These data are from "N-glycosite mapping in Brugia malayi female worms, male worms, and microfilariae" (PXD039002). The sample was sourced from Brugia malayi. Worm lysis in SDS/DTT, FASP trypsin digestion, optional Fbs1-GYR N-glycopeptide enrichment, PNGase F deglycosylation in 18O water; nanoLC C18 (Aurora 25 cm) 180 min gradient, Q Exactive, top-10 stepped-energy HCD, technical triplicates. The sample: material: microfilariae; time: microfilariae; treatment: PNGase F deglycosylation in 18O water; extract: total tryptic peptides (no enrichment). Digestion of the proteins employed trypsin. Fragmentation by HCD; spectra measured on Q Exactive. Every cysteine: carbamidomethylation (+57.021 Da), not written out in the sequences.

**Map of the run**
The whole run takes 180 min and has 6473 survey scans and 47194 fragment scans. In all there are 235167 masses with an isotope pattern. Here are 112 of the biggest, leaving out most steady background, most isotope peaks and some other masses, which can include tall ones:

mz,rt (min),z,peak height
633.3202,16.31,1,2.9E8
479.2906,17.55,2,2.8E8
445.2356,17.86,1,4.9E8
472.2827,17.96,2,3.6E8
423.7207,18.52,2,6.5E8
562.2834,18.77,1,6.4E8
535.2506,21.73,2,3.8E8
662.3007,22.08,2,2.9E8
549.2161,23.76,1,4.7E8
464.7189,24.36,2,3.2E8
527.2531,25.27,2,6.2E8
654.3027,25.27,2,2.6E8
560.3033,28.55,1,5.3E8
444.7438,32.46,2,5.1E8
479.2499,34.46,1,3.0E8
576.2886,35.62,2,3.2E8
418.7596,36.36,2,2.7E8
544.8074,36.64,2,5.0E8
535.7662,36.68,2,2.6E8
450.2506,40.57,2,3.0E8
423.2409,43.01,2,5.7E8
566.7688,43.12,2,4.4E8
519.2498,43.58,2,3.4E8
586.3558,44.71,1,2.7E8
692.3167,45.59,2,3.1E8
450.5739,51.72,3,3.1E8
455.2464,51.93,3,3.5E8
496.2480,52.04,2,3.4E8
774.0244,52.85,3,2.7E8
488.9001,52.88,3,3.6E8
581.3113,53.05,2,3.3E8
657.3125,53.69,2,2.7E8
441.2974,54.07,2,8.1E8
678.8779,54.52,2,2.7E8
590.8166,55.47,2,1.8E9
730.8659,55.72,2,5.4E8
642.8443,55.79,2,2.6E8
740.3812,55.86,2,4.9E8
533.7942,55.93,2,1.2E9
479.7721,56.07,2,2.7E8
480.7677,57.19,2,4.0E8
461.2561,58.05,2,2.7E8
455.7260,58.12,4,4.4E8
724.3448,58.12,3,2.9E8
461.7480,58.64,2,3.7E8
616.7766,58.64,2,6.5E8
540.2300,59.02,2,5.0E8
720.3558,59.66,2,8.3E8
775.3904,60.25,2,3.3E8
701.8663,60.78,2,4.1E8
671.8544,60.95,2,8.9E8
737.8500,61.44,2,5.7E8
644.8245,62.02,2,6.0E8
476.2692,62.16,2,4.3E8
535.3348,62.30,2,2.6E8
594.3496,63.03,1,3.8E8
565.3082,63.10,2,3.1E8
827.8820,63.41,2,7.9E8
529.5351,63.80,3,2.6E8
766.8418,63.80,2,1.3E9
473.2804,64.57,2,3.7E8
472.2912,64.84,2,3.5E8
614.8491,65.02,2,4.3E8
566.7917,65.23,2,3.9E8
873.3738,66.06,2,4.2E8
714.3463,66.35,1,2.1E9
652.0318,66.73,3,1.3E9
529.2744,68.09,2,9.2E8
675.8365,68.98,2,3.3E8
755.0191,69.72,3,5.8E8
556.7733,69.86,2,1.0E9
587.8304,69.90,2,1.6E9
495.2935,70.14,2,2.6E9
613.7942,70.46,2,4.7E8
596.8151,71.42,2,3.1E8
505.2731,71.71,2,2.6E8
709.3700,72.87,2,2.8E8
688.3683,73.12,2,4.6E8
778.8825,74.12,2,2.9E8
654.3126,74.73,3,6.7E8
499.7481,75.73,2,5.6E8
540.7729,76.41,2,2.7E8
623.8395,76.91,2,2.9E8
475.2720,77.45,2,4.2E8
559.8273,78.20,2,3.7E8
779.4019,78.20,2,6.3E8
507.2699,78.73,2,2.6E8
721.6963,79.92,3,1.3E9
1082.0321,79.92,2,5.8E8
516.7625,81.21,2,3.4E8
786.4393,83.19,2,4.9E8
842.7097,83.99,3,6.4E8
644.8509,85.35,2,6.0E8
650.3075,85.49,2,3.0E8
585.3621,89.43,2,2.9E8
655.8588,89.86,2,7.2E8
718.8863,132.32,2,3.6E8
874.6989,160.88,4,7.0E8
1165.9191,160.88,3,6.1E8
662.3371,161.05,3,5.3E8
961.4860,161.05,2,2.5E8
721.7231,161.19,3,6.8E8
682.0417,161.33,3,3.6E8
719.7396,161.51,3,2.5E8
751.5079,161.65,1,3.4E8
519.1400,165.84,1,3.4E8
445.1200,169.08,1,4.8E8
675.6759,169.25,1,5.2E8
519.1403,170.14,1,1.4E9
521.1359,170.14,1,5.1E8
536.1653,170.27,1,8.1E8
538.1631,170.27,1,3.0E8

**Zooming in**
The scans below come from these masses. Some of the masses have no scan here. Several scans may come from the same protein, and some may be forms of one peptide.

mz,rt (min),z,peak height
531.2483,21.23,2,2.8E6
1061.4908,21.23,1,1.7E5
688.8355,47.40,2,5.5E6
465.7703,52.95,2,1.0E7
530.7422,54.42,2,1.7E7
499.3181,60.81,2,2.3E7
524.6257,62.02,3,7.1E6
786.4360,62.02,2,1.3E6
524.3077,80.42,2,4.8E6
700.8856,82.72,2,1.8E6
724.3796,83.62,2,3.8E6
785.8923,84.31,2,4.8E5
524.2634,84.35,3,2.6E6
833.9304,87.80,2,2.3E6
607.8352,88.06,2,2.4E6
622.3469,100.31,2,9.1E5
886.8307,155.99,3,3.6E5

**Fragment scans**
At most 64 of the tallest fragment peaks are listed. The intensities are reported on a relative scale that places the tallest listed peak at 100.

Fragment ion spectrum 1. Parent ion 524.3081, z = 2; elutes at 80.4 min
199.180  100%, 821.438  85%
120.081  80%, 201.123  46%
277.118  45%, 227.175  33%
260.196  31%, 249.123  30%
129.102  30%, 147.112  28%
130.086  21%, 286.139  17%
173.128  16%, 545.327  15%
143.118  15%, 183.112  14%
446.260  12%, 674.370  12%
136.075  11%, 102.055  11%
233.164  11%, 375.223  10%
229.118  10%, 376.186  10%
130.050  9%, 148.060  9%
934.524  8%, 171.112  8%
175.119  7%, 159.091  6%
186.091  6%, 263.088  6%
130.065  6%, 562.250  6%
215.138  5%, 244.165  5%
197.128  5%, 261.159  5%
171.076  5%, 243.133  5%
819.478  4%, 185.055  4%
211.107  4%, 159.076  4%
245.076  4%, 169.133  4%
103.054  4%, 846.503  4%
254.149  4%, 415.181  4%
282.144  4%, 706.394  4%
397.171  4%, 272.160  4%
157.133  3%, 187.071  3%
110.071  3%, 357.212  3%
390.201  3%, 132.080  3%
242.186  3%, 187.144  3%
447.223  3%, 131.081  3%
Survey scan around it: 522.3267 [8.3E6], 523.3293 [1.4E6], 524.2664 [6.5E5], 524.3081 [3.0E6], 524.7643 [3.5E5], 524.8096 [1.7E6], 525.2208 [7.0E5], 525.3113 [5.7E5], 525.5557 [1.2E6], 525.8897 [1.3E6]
Possible peptides:
1) IIFEVADLK: 99%
Interpreted peaks:
102.055  immonium E
120.081  immonium F
129.102  y(1)-H2O
130.086  y(1)-NH3
143.118  internal VA-CO
147.112  y(1)
159.076  internal AD-CO
171.112  internal VA
187.071  internal AD
199.180  a(2)
201.123  internal EV-CO
211.107  internal EV-H2O
227.175  b(2)
229.118  internal EV
233.164  internal IF-CO
242.186  y(2)-H2O
249.123  internal FE-CO
260.196  y(2)
261.159  internal IF
277.118  internal FE
286.139  internal VAD
357.212  y(3)-H2O
375.223  y(3)
376.186  internal FEV
390.201  internal IFE
415.181  internal EVAD
446.260  y(4)
447.223  internal FEVA
545.327  y(5)
674.370  y(6)
821.438  y(7)
934.524  y(8)

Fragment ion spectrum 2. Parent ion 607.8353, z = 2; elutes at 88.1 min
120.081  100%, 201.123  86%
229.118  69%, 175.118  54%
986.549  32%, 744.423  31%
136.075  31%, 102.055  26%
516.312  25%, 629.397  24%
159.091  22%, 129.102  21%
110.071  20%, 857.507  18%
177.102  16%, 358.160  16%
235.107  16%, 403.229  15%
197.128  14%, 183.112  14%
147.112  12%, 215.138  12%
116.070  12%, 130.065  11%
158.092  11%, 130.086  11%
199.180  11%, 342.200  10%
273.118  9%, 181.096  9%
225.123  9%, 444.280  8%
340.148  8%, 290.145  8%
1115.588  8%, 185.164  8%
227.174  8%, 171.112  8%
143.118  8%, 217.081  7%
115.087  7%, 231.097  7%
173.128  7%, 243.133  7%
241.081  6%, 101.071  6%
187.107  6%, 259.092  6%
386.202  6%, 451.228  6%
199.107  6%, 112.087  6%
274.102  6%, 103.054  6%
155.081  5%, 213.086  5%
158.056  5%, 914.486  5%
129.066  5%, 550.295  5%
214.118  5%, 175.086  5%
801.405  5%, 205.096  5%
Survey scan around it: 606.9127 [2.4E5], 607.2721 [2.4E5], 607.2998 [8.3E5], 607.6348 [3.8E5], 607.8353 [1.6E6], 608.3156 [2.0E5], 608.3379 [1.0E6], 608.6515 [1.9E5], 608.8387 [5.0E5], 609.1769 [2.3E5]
Possible peptides:
1) VEELDILLDR: 99%
Interpreted peaks:
102.055  immonium E
112.087  immonium R-NH3
158.092  y(1)-NH3
175.118  y(1)
199.180  internal IL-CO
201.123  a(2)
215.138  internal EL-CO
225.123  internal EL-H2O
227.174  internal IL
229.118  b(2)
231.097  internal EE-CO
241.081  internal EE-H2O
243.133  internal EL
259.092  internal EE
273.118  y(2)-NH3
290.145  y(2)
340.148  b(3)-H2O
342.200  internal LDI
358.160  b(3)
386.202  y(3)-NH3
403.229  y(3)
516.312  y(4)
629.397  y(5)
744.423  y(6)
857.507  y(7)
986.549  y(8)
1115.588  y(9)

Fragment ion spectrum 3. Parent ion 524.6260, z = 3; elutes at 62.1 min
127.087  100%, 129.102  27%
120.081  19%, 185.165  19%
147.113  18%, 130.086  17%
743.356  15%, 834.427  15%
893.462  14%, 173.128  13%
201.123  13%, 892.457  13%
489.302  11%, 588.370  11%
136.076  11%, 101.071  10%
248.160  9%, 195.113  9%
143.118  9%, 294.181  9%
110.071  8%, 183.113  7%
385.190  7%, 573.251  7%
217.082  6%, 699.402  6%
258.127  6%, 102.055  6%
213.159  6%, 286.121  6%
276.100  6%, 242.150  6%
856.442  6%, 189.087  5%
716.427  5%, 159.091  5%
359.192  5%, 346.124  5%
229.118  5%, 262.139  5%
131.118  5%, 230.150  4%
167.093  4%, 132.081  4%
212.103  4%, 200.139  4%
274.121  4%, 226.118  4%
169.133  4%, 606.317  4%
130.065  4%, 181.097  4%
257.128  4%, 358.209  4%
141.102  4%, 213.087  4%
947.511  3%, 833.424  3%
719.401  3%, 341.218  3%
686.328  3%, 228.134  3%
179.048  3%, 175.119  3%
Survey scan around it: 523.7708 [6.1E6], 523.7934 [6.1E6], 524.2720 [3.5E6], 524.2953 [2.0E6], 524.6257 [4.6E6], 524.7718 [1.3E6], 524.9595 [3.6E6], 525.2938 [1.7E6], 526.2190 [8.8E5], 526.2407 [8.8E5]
Possible peptides:
1) KGEEEIGLQVLQTK: 99%
Interpreted peaks:
101.071  immonium Q
102.055  immonium E
129.102  y(1)-H2O
130.086  y(1)-NH3
147.113  y(1)
230.150  y(2)-H2O
248.160  y(2)
341.218  internal LQV
358.209  y(3)-H2O
359.192  y(3)-NH3
489.302  y(4)
573.251  b(5)
588.370  y(5)
686.328  b(6)
699.402  y(6)-NH3
716.427  y(6)
743.356  b(7)
856.442  b(8)

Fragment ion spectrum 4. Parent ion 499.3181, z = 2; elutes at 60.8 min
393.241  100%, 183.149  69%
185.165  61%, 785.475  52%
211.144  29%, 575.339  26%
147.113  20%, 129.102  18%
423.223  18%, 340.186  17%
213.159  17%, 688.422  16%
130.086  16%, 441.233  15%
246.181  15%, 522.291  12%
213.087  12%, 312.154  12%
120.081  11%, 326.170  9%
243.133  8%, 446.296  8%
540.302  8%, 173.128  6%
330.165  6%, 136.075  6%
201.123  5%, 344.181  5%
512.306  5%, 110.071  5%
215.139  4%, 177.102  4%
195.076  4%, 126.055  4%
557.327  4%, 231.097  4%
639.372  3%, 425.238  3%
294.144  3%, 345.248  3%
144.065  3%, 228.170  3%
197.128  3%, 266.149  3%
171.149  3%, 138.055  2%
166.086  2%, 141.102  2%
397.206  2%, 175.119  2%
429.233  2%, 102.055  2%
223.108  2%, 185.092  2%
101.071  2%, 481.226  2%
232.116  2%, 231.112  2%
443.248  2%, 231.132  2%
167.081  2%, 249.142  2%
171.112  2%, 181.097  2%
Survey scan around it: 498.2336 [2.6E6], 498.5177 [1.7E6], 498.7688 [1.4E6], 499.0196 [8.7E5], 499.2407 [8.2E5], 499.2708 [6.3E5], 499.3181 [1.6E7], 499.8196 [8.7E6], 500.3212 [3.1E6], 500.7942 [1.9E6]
Possible peptides:
1) LVPIETVVK: 99%
Interpreted peaks:
102.055  immonium E
129.102  y(1)-H2O
130.086  y(1)-NH3
147.113  y(1)
173.128  internal TV-CO
183.149  internal PI-CO
185.165  a(2)
197.128  internal VP
201.123  internal TV
211.144  internal PI
213.087  internal ET-H2O
213.159  b(2)
215.139  y(4)-NH3++
228.170  y(2)-H2O
231.097  internal ET
243.133  internal IE
246.181  y(2)
312.154  internal ETV-H2O
326.170  internal IET-H2O
330.165  internal ETV
340.186  internal PIE
344.181  internal IET
345.248  y(3)
393.241  y(7)++
429.233  internal ETVV
441.233  internal PIET
443.248  internal IETV
446.296  y(4)
540.302  internal PIETV
557.327  y(5)-H2O
575.339  y(5)
639.372  internal PIETVV
688.422  y(6)
785.475  y(7)

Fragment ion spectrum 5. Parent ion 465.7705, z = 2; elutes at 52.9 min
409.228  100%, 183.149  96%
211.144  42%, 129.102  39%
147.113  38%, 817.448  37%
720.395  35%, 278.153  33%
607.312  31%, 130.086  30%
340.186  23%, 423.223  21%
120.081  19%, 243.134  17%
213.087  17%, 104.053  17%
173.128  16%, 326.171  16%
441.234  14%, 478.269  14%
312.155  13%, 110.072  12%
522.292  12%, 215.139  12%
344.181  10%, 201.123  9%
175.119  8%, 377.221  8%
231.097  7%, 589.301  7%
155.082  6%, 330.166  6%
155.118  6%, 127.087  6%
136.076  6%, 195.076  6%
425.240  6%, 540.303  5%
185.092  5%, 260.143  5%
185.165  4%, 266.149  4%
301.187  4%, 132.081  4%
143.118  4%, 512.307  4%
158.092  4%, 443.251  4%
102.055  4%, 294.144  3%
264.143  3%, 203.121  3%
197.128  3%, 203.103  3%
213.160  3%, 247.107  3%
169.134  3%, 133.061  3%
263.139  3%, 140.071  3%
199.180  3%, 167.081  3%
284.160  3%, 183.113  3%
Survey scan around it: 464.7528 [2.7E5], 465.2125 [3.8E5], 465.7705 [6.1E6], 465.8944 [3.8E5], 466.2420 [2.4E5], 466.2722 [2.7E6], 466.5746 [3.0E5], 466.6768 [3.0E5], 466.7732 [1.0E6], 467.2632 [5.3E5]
Possible peptides:
1) IPIETVMK: 99%
Interpreted peaks:
102.055  immonium E
104.053  immonium M
129.102  y(1)-H2O
130.086  y(1)-NH3
147.113  y(1)
173.128  internal TV-CO
183.113  internal TV-H2O
183.149  a(2)
201.123  internal TV
203.103  internal ET-CO
211.144  b(2)
213.087  internal ET-H2O
215.139  internal IE-CO
231.097  internal ET
243.134  internal IE
260.143  y(2)-H2O
278.153  y(2)
312.155  internal ETV-H2O
326.171  internal IET-H2O
330.166  internal ETV
340.186  internal PIE
344.181  internal IET
377.221  y(3)
409.228  y(7)++
441.234  internal PIET
443.251  internal IETV
478.269  y(4)
540.303  internal PIETV
589.301  y(5)-H2O
607.312  y(5)
720.395  y(6)
817.448  y(7)

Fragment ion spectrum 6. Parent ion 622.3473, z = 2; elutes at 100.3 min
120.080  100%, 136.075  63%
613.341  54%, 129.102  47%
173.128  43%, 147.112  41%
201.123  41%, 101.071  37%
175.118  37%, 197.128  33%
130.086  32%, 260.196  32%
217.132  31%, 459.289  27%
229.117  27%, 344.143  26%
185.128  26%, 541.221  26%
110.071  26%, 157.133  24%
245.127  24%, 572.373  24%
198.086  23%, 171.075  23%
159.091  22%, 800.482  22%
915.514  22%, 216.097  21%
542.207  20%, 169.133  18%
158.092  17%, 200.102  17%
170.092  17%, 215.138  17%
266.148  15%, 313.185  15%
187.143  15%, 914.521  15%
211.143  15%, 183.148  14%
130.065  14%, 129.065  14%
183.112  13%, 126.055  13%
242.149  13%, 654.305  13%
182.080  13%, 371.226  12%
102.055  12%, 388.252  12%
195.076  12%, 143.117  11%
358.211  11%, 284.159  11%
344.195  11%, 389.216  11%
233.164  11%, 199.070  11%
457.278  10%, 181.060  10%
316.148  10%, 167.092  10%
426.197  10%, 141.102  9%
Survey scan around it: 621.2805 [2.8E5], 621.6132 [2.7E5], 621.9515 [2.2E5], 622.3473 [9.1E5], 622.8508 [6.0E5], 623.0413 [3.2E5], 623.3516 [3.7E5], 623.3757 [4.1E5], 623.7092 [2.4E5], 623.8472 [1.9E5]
Possible peptides:
1) QSLDDLLAQLK: 99%
Interpreted peaks:
101.071  a(1)
129.102  y(1)-H2O
130.086  y(1)-NH3
147.112  y(1)
198.086  b(2)-H2O
199.070  b(2)-NH3
216.097  b(2)
260.196  y(2)
313.185  internal LAQ
316.148  internal SLD
344.143  internal LDD
371.226  y(3)-NH3
388.252  y(3)
426.197  b(4)-H2O
459.289  y(4)
541.221  b(5)-H2O
542.207  b(5)-NH3
572.373  y(5)
613.341  prec-H2O++
654.305  b(6)-H2O
800.482  y(7)
915.514  y(8)

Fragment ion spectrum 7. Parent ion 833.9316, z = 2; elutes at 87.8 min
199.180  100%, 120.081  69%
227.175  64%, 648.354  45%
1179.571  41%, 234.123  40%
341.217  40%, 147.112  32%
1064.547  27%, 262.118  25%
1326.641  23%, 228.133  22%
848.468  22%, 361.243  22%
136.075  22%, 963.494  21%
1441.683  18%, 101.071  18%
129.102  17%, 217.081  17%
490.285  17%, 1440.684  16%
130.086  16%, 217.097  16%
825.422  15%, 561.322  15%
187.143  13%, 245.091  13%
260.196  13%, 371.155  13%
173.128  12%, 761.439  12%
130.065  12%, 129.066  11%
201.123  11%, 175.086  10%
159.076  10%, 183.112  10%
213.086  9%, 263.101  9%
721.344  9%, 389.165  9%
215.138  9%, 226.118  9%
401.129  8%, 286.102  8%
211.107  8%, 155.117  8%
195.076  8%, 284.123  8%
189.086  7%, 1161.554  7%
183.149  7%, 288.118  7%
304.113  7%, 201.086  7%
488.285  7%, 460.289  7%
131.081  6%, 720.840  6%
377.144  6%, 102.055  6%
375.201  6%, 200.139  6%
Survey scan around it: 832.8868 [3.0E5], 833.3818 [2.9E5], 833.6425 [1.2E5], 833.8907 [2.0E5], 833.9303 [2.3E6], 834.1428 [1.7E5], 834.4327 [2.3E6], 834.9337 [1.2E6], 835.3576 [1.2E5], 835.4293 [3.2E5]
Possible peptides:
1) ILNFDTDSISAETLK: 99%
Interpreted peaks:
102.055  immonium E
120.081  immonium F
129.102  y(1)-H2O
130.086  y(1)-NH3
131.081  internal SA-CO
147.112  y(1)
159.076  internal SA
173.128  internal SI-CO
183.112  internal SI-H2O
187.143  internal TL-CO
189.086  internal DT-CO
199.180  a(2)
200.139  internal LN-CO
201.086  internal AE
201.123  internal SI
215.138  internal TL
217.081  internal DT
227.175  b(2)
228.133  internal LN
234.123  internal NF-CO
260.196  y(2)
262.118  internal NF
263.101  internal FD
286.102  internal TDS-H2O
288.118  internal SAE
304.113  internal TDS
341.217  b(3)
361.243  y(3)
375.201  internal LNF
377.144  internal NFD
389.165  internal SAET
460.289  a(4)
488.285  b(4)
490.285  y(4)
561.322  y(5)
648.354  y(6)
720.840  y(13)++
721.344  y(13)++ 13C
761.439  y(7)
825.422  prec-NH3++
848.468  y(8)
963.494  y(9)
1064.547  y(10)
1161.554  y(11)-H2O
1179.571  y(11)
1326.641  y(12)
1440.684  y(13)
1441.683  y(13) 13C

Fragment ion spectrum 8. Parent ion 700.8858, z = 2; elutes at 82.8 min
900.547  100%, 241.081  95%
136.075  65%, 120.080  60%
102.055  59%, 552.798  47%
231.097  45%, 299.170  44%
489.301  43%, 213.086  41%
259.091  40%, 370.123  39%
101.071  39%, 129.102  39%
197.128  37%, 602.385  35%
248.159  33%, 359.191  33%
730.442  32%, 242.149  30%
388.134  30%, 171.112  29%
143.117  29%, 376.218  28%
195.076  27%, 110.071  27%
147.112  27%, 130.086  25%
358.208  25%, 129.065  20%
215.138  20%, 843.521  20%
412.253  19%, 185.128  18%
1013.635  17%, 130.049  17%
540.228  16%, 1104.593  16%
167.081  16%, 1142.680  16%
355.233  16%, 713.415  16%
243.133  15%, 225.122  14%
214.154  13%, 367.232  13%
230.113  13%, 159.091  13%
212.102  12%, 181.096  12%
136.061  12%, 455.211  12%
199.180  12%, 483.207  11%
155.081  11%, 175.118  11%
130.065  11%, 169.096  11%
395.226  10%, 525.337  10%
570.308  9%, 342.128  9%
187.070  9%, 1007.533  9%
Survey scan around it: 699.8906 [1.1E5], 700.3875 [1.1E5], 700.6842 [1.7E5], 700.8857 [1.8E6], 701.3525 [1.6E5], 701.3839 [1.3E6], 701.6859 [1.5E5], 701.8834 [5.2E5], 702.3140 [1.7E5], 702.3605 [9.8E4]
Possible peptides:
1) EEEIGLQLLQTK: 99%
Interpreted peaks:
101.071  immonium Q
102.055  a(1)
129.102  y(1)-H2O
130.086  y(1)-NH3
143.117  internal IG-CO
147.112  y(1)
171.112  internal IG
212.102  internal QT-H2O
214.154  internal LQ-CO
215.138  internal EI-CO
225.122  internal EI-H2O
230.113  internal QT
231.097  a(2)
241.081  b(2)-H2O
242.149  internal LQ
243.133  internal EI
248.159  y(2)
259.091  b(2)
299.170  internal GLQ
355.233  internal LQL
358.208  y(3)-H2O
359.191  y(3)-NH3
370.123  b(3)-H2O
376.218  y(3)
388.134  b(3)
412.253  internal IGLQ
483.207  b(4)-H2O
489.301  y(4)
540.228  b(5)-H2O
602.385  y(5)
713.415  y(6)-NH3
730.442  y(6)
843.521  y(7)
900.547  y(8)
1007.533  b(9)-H2O
1013.635  y(9)
1142.680  y(10)

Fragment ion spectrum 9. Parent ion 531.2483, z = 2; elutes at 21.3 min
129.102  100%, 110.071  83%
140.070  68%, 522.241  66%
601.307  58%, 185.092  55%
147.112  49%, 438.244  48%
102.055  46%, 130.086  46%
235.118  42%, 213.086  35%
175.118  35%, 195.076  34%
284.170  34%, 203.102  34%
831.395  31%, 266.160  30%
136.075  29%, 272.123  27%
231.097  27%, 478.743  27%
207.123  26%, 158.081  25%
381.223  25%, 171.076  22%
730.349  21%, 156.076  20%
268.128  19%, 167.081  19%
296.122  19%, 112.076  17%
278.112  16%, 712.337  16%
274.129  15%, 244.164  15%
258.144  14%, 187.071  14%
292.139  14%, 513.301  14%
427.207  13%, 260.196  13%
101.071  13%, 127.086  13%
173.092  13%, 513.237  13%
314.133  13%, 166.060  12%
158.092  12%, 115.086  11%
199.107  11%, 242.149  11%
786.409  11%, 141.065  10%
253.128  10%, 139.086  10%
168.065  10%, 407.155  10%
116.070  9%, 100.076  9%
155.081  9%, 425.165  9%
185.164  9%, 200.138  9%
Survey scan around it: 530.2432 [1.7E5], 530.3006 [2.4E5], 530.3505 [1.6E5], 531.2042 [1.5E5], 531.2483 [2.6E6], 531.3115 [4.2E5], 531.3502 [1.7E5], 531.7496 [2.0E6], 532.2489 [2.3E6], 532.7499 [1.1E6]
Possible peptides:
1) ETTEYGPHK: 99%
Interpreted peaks:
102.055  a(1)
110.071  immonium H
127.086  internal GP-CO
129.102  y(1)-H2O
130.086  y(1)-NH3
136.075  immonium Y
147.112  y(1)
155.081  internal GP
203.102  a(2)
207.123  internal PH-CO
213.086  b(2)-H2O
231.097  b(2)
235.118  internal PH
266.160  y(2)-H2O
284.170  y(2)
292.139  internal GPH
314.133  b(3)-H2O
381.223  y(3)
438.244  y(4)
522.241  prec-H2O++
601.307  y(5)
712.337  y(6)-H2O
730.349  y(6)
831.395  y(7)

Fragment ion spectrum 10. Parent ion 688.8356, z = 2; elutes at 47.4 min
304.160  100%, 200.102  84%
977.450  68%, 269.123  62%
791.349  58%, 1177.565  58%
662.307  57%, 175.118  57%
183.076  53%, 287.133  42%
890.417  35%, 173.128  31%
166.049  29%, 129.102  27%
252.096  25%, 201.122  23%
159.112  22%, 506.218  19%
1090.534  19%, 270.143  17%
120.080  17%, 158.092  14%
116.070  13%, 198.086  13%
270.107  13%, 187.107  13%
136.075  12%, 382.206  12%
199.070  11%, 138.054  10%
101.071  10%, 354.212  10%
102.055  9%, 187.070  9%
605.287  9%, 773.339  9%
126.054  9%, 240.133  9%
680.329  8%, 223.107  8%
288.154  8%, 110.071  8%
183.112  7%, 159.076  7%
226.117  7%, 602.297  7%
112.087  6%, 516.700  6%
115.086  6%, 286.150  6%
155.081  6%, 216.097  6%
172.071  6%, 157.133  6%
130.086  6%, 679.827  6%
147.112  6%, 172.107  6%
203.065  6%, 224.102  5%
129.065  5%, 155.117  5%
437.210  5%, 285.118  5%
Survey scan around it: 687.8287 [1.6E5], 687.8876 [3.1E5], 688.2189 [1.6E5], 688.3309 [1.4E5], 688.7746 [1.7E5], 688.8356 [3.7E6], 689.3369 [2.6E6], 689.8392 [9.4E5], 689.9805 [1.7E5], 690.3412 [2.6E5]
Possible peptides:
1) AQSLSVEGVSDER: 99%
Interpreted peaks:
101.071  immonium Q
102.055  immonium E
112.087  immonium R-NH3
158.092  y(1)-NH3
159.076  internal EG-CO
159.112  internal SV-CO
172.107  a(2)
173.128  internal SL-CO
175.118  y(1)
183.076  b(2)-NH3
183.112  internal SL-H2O
187.070  internal EG
187.107  internal SV
198.086  internal QS-H2O
200.102  b(2)
201.122  internal SL
203.065  internal SD
216.097  internal QS
269.123  b(3)-H2O
270.107  b(3)-NH3
270.143  internal SLS-H2O
286.150  y(2)-H2O
287.133  b(3)
288.154  internal SLS
304.160  y(2)
382.206  b(4)-H2O
506.218  y(4)
605.287  y(5)
662.307  y(6)
679.827  prec-H2O++
680.329  prec-H2O++ 13C
773.339  y(7)-H2O
791.349  y(7)
890.417  y(8)
977.450  y(9)
1090.534  y(10)
1177.565  y(11)

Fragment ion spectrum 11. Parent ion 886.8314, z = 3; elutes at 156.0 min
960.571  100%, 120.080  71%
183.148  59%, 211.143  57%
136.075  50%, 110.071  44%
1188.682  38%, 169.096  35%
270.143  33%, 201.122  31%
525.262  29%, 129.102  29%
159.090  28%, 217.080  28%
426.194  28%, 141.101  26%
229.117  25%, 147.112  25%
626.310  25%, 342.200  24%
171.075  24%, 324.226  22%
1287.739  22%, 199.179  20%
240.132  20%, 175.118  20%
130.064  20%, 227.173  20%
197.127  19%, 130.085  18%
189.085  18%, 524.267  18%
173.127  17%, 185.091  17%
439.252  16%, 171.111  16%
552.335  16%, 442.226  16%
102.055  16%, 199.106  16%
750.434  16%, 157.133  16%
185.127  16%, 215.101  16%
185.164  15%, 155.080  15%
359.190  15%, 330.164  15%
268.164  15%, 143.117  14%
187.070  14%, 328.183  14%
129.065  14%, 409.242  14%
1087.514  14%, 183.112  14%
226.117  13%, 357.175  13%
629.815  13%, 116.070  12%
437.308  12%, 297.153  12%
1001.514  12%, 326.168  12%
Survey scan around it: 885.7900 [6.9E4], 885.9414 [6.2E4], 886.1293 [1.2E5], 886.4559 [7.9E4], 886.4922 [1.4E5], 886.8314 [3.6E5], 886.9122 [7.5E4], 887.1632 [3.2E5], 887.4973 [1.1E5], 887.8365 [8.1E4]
Possible peptides:
1) STVATTTPAAGEVALVDIPILLDYVK as its M+1 isotope: 90%
Interpreted peaks:
102.055  immonium E
129.102  y(1)-H2O
130.085  y(1)-NH3
136.075  immonium Y
147.112  y(1)
171.075  b(2)-H2O
189.085  b(2)
240.132  internal PAA
270.143  b(3)-H2O
297.153  internal PAAG
324.226  internal IPI
326.168  internal DIP
328.183  internal LVD
342.200  internal LLD
357.175  internal AGEV
359.190  b(4)
409.242  y(3)
426.194  internal PAAGE
437.308  internal IPIL
439.252  internal DIPI
442.226  b(5)-H2O
524.267  y(4)
525.262  internal PAAGEV
552.335  internal PILLD
750.434  y(6)
960.571  y(8)
1087.514  b(12)
1188.682  y(10)
1287.739  y(11)

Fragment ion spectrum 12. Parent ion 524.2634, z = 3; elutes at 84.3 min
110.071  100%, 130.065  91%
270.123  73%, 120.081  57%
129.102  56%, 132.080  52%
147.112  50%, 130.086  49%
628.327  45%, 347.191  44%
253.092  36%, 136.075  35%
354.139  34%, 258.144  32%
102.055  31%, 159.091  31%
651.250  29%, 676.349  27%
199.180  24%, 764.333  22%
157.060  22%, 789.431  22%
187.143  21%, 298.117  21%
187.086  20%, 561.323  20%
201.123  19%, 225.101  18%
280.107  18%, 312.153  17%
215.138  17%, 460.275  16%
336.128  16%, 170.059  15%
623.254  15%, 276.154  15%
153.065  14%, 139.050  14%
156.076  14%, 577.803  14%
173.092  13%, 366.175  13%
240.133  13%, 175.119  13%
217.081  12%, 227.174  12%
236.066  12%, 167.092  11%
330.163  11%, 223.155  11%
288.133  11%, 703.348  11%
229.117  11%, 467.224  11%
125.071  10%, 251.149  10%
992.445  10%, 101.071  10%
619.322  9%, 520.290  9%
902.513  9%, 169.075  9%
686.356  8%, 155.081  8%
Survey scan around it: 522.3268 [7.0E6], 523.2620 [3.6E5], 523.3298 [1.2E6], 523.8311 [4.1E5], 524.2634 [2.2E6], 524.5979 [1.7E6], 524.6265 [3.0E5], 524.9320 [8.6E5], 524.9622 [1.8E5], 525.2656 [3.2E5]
Possible peptides:
1) EWTDHLLDTIAEK: 99%
Interpreted peaks:
102.055  a(1)
110.071  immonium H
129.102  y(1)-H2O
130.086  y(1)-NH3
147.112  y(1)
159.091  immonium W
187.143  internal TI-CO
199.180  internal LL-CO
201.123  internal LD-CO
215.138  internal TI
217.081  internal TD
223.155  internal HL-CO
227.174  internal LL
229.117  internal LD
251.149  internal HL
253.092  internal DH
258.144  y(2)-H2O
276.154  y(2)
288.133  a(2)
298.117  b(2)-H2O
330.163  y(3)-NH3
336.128  internal TDH-H2O
347.191  y(3)
354.139  internal TDH
366.175  internal DHL
460.275  y(4)
467.224  internal TDHL
520.290  y(9)++
561.323  y(5)
577.803  y(10)++
619.322  y(11)-H2O++
628.327  y(11)++
651.250  b(5)-H2O
676.349  y(6)
764.333  b(6)-H2O
789.431  y(7)
902.513  y(8)
992.445  b(8)-H2O

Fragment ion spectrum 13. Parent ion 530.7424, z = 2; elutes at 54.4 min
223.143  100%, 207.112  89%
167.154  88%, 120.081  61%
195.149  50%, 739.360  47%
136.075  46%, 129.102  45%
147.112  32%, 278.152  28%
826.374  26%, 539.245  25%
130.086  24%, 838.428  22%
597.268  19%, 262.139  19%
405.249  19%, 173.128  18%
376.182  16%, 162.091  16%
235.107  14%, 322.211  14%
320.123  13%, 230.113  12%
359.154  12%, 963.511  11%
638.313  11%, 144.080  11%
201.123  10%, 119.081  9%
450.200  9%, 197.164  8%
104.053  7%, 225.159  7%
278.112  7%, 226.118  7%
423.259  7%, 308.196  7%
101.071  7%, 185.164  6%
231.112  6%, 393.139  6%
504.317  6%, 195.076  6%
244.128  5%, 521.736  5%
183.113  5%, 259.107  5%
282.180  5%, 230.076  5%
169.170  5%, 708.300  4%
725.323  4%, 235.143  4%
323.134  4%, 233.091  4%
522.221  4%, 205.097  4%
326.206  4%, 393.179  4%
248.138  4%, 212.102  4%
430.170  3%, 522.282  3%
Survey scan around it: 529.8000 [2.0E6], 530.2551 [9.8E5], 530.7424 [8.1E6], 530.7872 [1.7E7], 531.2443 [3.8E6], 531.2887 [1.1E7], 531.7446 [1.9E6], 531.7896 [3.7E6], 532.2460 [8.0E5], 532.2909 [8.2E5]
Possible peptides:
1) SFTQFGDMK: 99%
Interpreted peaks:
101.071  immonium Q
104.053  immonium M
120.081  immonium F
129.102  y(1)-H2O
130.086  y(1)-NH3
147.112  y(1)
207.112  a(2)
235.107  b(2)
278.152  y(2)
320.123  internal FGD
393.179  y(3)
450.200  y(4)
521.736  prec-H2O++
597.268  y(5)
708.300  y(6)-NH3
725.323  y(6)
826.374  y(7)

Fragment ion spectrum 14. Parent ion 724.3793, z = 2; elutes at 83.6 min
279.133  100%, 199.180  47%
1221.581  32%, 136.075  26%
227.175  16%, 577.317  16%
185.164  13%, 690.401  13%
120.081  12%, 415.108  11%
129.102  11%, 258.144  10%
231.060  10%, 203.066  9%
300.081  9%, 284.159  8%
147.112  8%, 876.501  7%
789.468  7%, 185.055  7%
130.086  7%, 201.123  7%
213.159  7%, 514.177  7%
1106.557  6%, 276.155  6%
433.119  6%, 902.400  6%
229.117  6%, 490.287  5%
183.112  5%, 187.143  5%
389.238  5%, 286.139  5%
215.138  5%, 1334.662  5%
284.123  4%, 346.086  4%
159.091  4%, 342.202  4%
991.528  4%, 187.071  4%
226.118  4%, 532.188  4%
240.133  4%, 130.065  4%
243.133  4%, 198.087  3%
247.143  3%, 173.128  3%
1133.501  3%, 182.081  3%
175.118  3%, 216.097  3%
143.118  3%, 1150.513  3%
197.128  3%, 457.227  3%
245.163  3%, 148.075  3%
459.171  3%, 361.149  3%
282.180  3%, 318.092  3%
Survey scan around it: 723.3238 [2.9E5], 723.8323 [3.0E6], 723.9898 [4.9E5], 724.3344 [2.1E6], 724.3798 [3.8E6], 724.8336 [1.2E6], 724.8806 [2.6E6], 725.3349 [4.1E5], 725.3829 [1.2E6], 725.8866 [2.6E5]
Possible peptides:
1) ILDDDSVISTLEK: 99%
Interpreted peaks:
129.102  y(1)-H2O
130.086  y(1)-NH3
147.112  y(1)
199.180  a(2)
227.175  b(2)
258.144  y(2)-H2O
276.155  y(2)
300.081  internal DDS-H2O
318.092  internal DDS
342.202  b(3)
346.086  internal DDD
389.238  y(3)
433.119  internal DDDS
457.227  b(4)
459.171  internal LDDD
490.287  y(4)
577.317  y(5)
690.401  y(6)
789.468  y(7)
876.501  y(8)
991.528  y(9)
1106.557  y(10)
1221.581  y(11)
1334.662  y(12)

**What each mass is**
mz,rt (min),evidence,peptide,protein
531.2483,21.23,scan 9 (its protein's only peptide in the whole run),ETTEYGPHK,Androgen-induced gene 1 protein (A0A4E9EZR6) (rests on one peptide)
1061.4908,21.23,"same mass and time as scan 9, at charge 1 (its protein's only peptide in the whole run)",ETTEYGPHK,Androgen-induced gene 1 protein (A0A4E9EZR6) (rests on one peptide)
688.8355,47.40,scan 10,AQSLSVEGVSDER,C2H2-type domain-containing protein (A0A4E9FQ44)
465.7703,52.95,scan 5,IPIETVMK,C2H2-type domain-containing protein (A0A4E9FQ44)
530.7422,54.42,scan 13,SFTQFGDMK,C2H2-type domain-containing protein (A0A4E9FQ44)
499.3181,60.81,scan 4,LVPIETVVK,C2H2-type domain-containing protein (A0A4E9FQ44)
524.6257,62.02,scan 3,KGEEEIGLQVLQTK,C2H2-type domain-containing protein (A0A4E9FQ44)
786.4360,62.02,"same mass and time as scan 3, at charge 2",KGEEEIGLQVLQTK,C2H2-type domain-containing protein (A0A4E9FQ44)
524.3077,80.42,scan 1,IIFEVADLK,Bma-dhc-1
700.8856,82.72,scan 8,EEEIGLQLLQTK,C2H2-type domain-containing protein (A0A4E9FQ44)
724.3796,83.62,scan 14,ILDDDSVISTLEK,Bma-dhc-1
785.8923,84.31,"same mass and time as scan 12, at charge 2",EWTDHLLDTIAEK,Bma-dhc-1
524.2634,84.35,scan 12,EWTDHLLDTIAEK,Bma-dhc-1
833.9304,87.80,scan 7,ILNFDTDSISAETLK,Bma-dhc-1
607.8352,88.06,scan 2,VEELDILLDR,Bma-dhc-1
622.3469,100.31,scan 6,QSLDDLLAQLK,Bma-dhc-1
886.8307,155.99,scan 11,STVATTTPAAGEVALVDIPILLDYVK as its M+1 isotope,Bma-dhc-1

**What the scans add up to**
- Scans 1, 2, 6, 7, 11, 12 and 14: 7 peptides of Dynein heavy chain, cytoplasmic (Bma-dhc-1, A0A1P6C721). These scans cover residues 9-34, 829-838, 1330-1340, 2291-2299, 2797-2809, 3306-3320 and 3714-3726 of its 4582 residues.
- Scans 3, 4, 5, 8, 10 and 13: 6 peptides of C2H2-type domain-containing protein (Bm17813, A0A4E9FQ44). These scans cover residues 50-63, 79-91, 98-106, 368-379, 393-400 and 1086-1094 of its 1157 residues.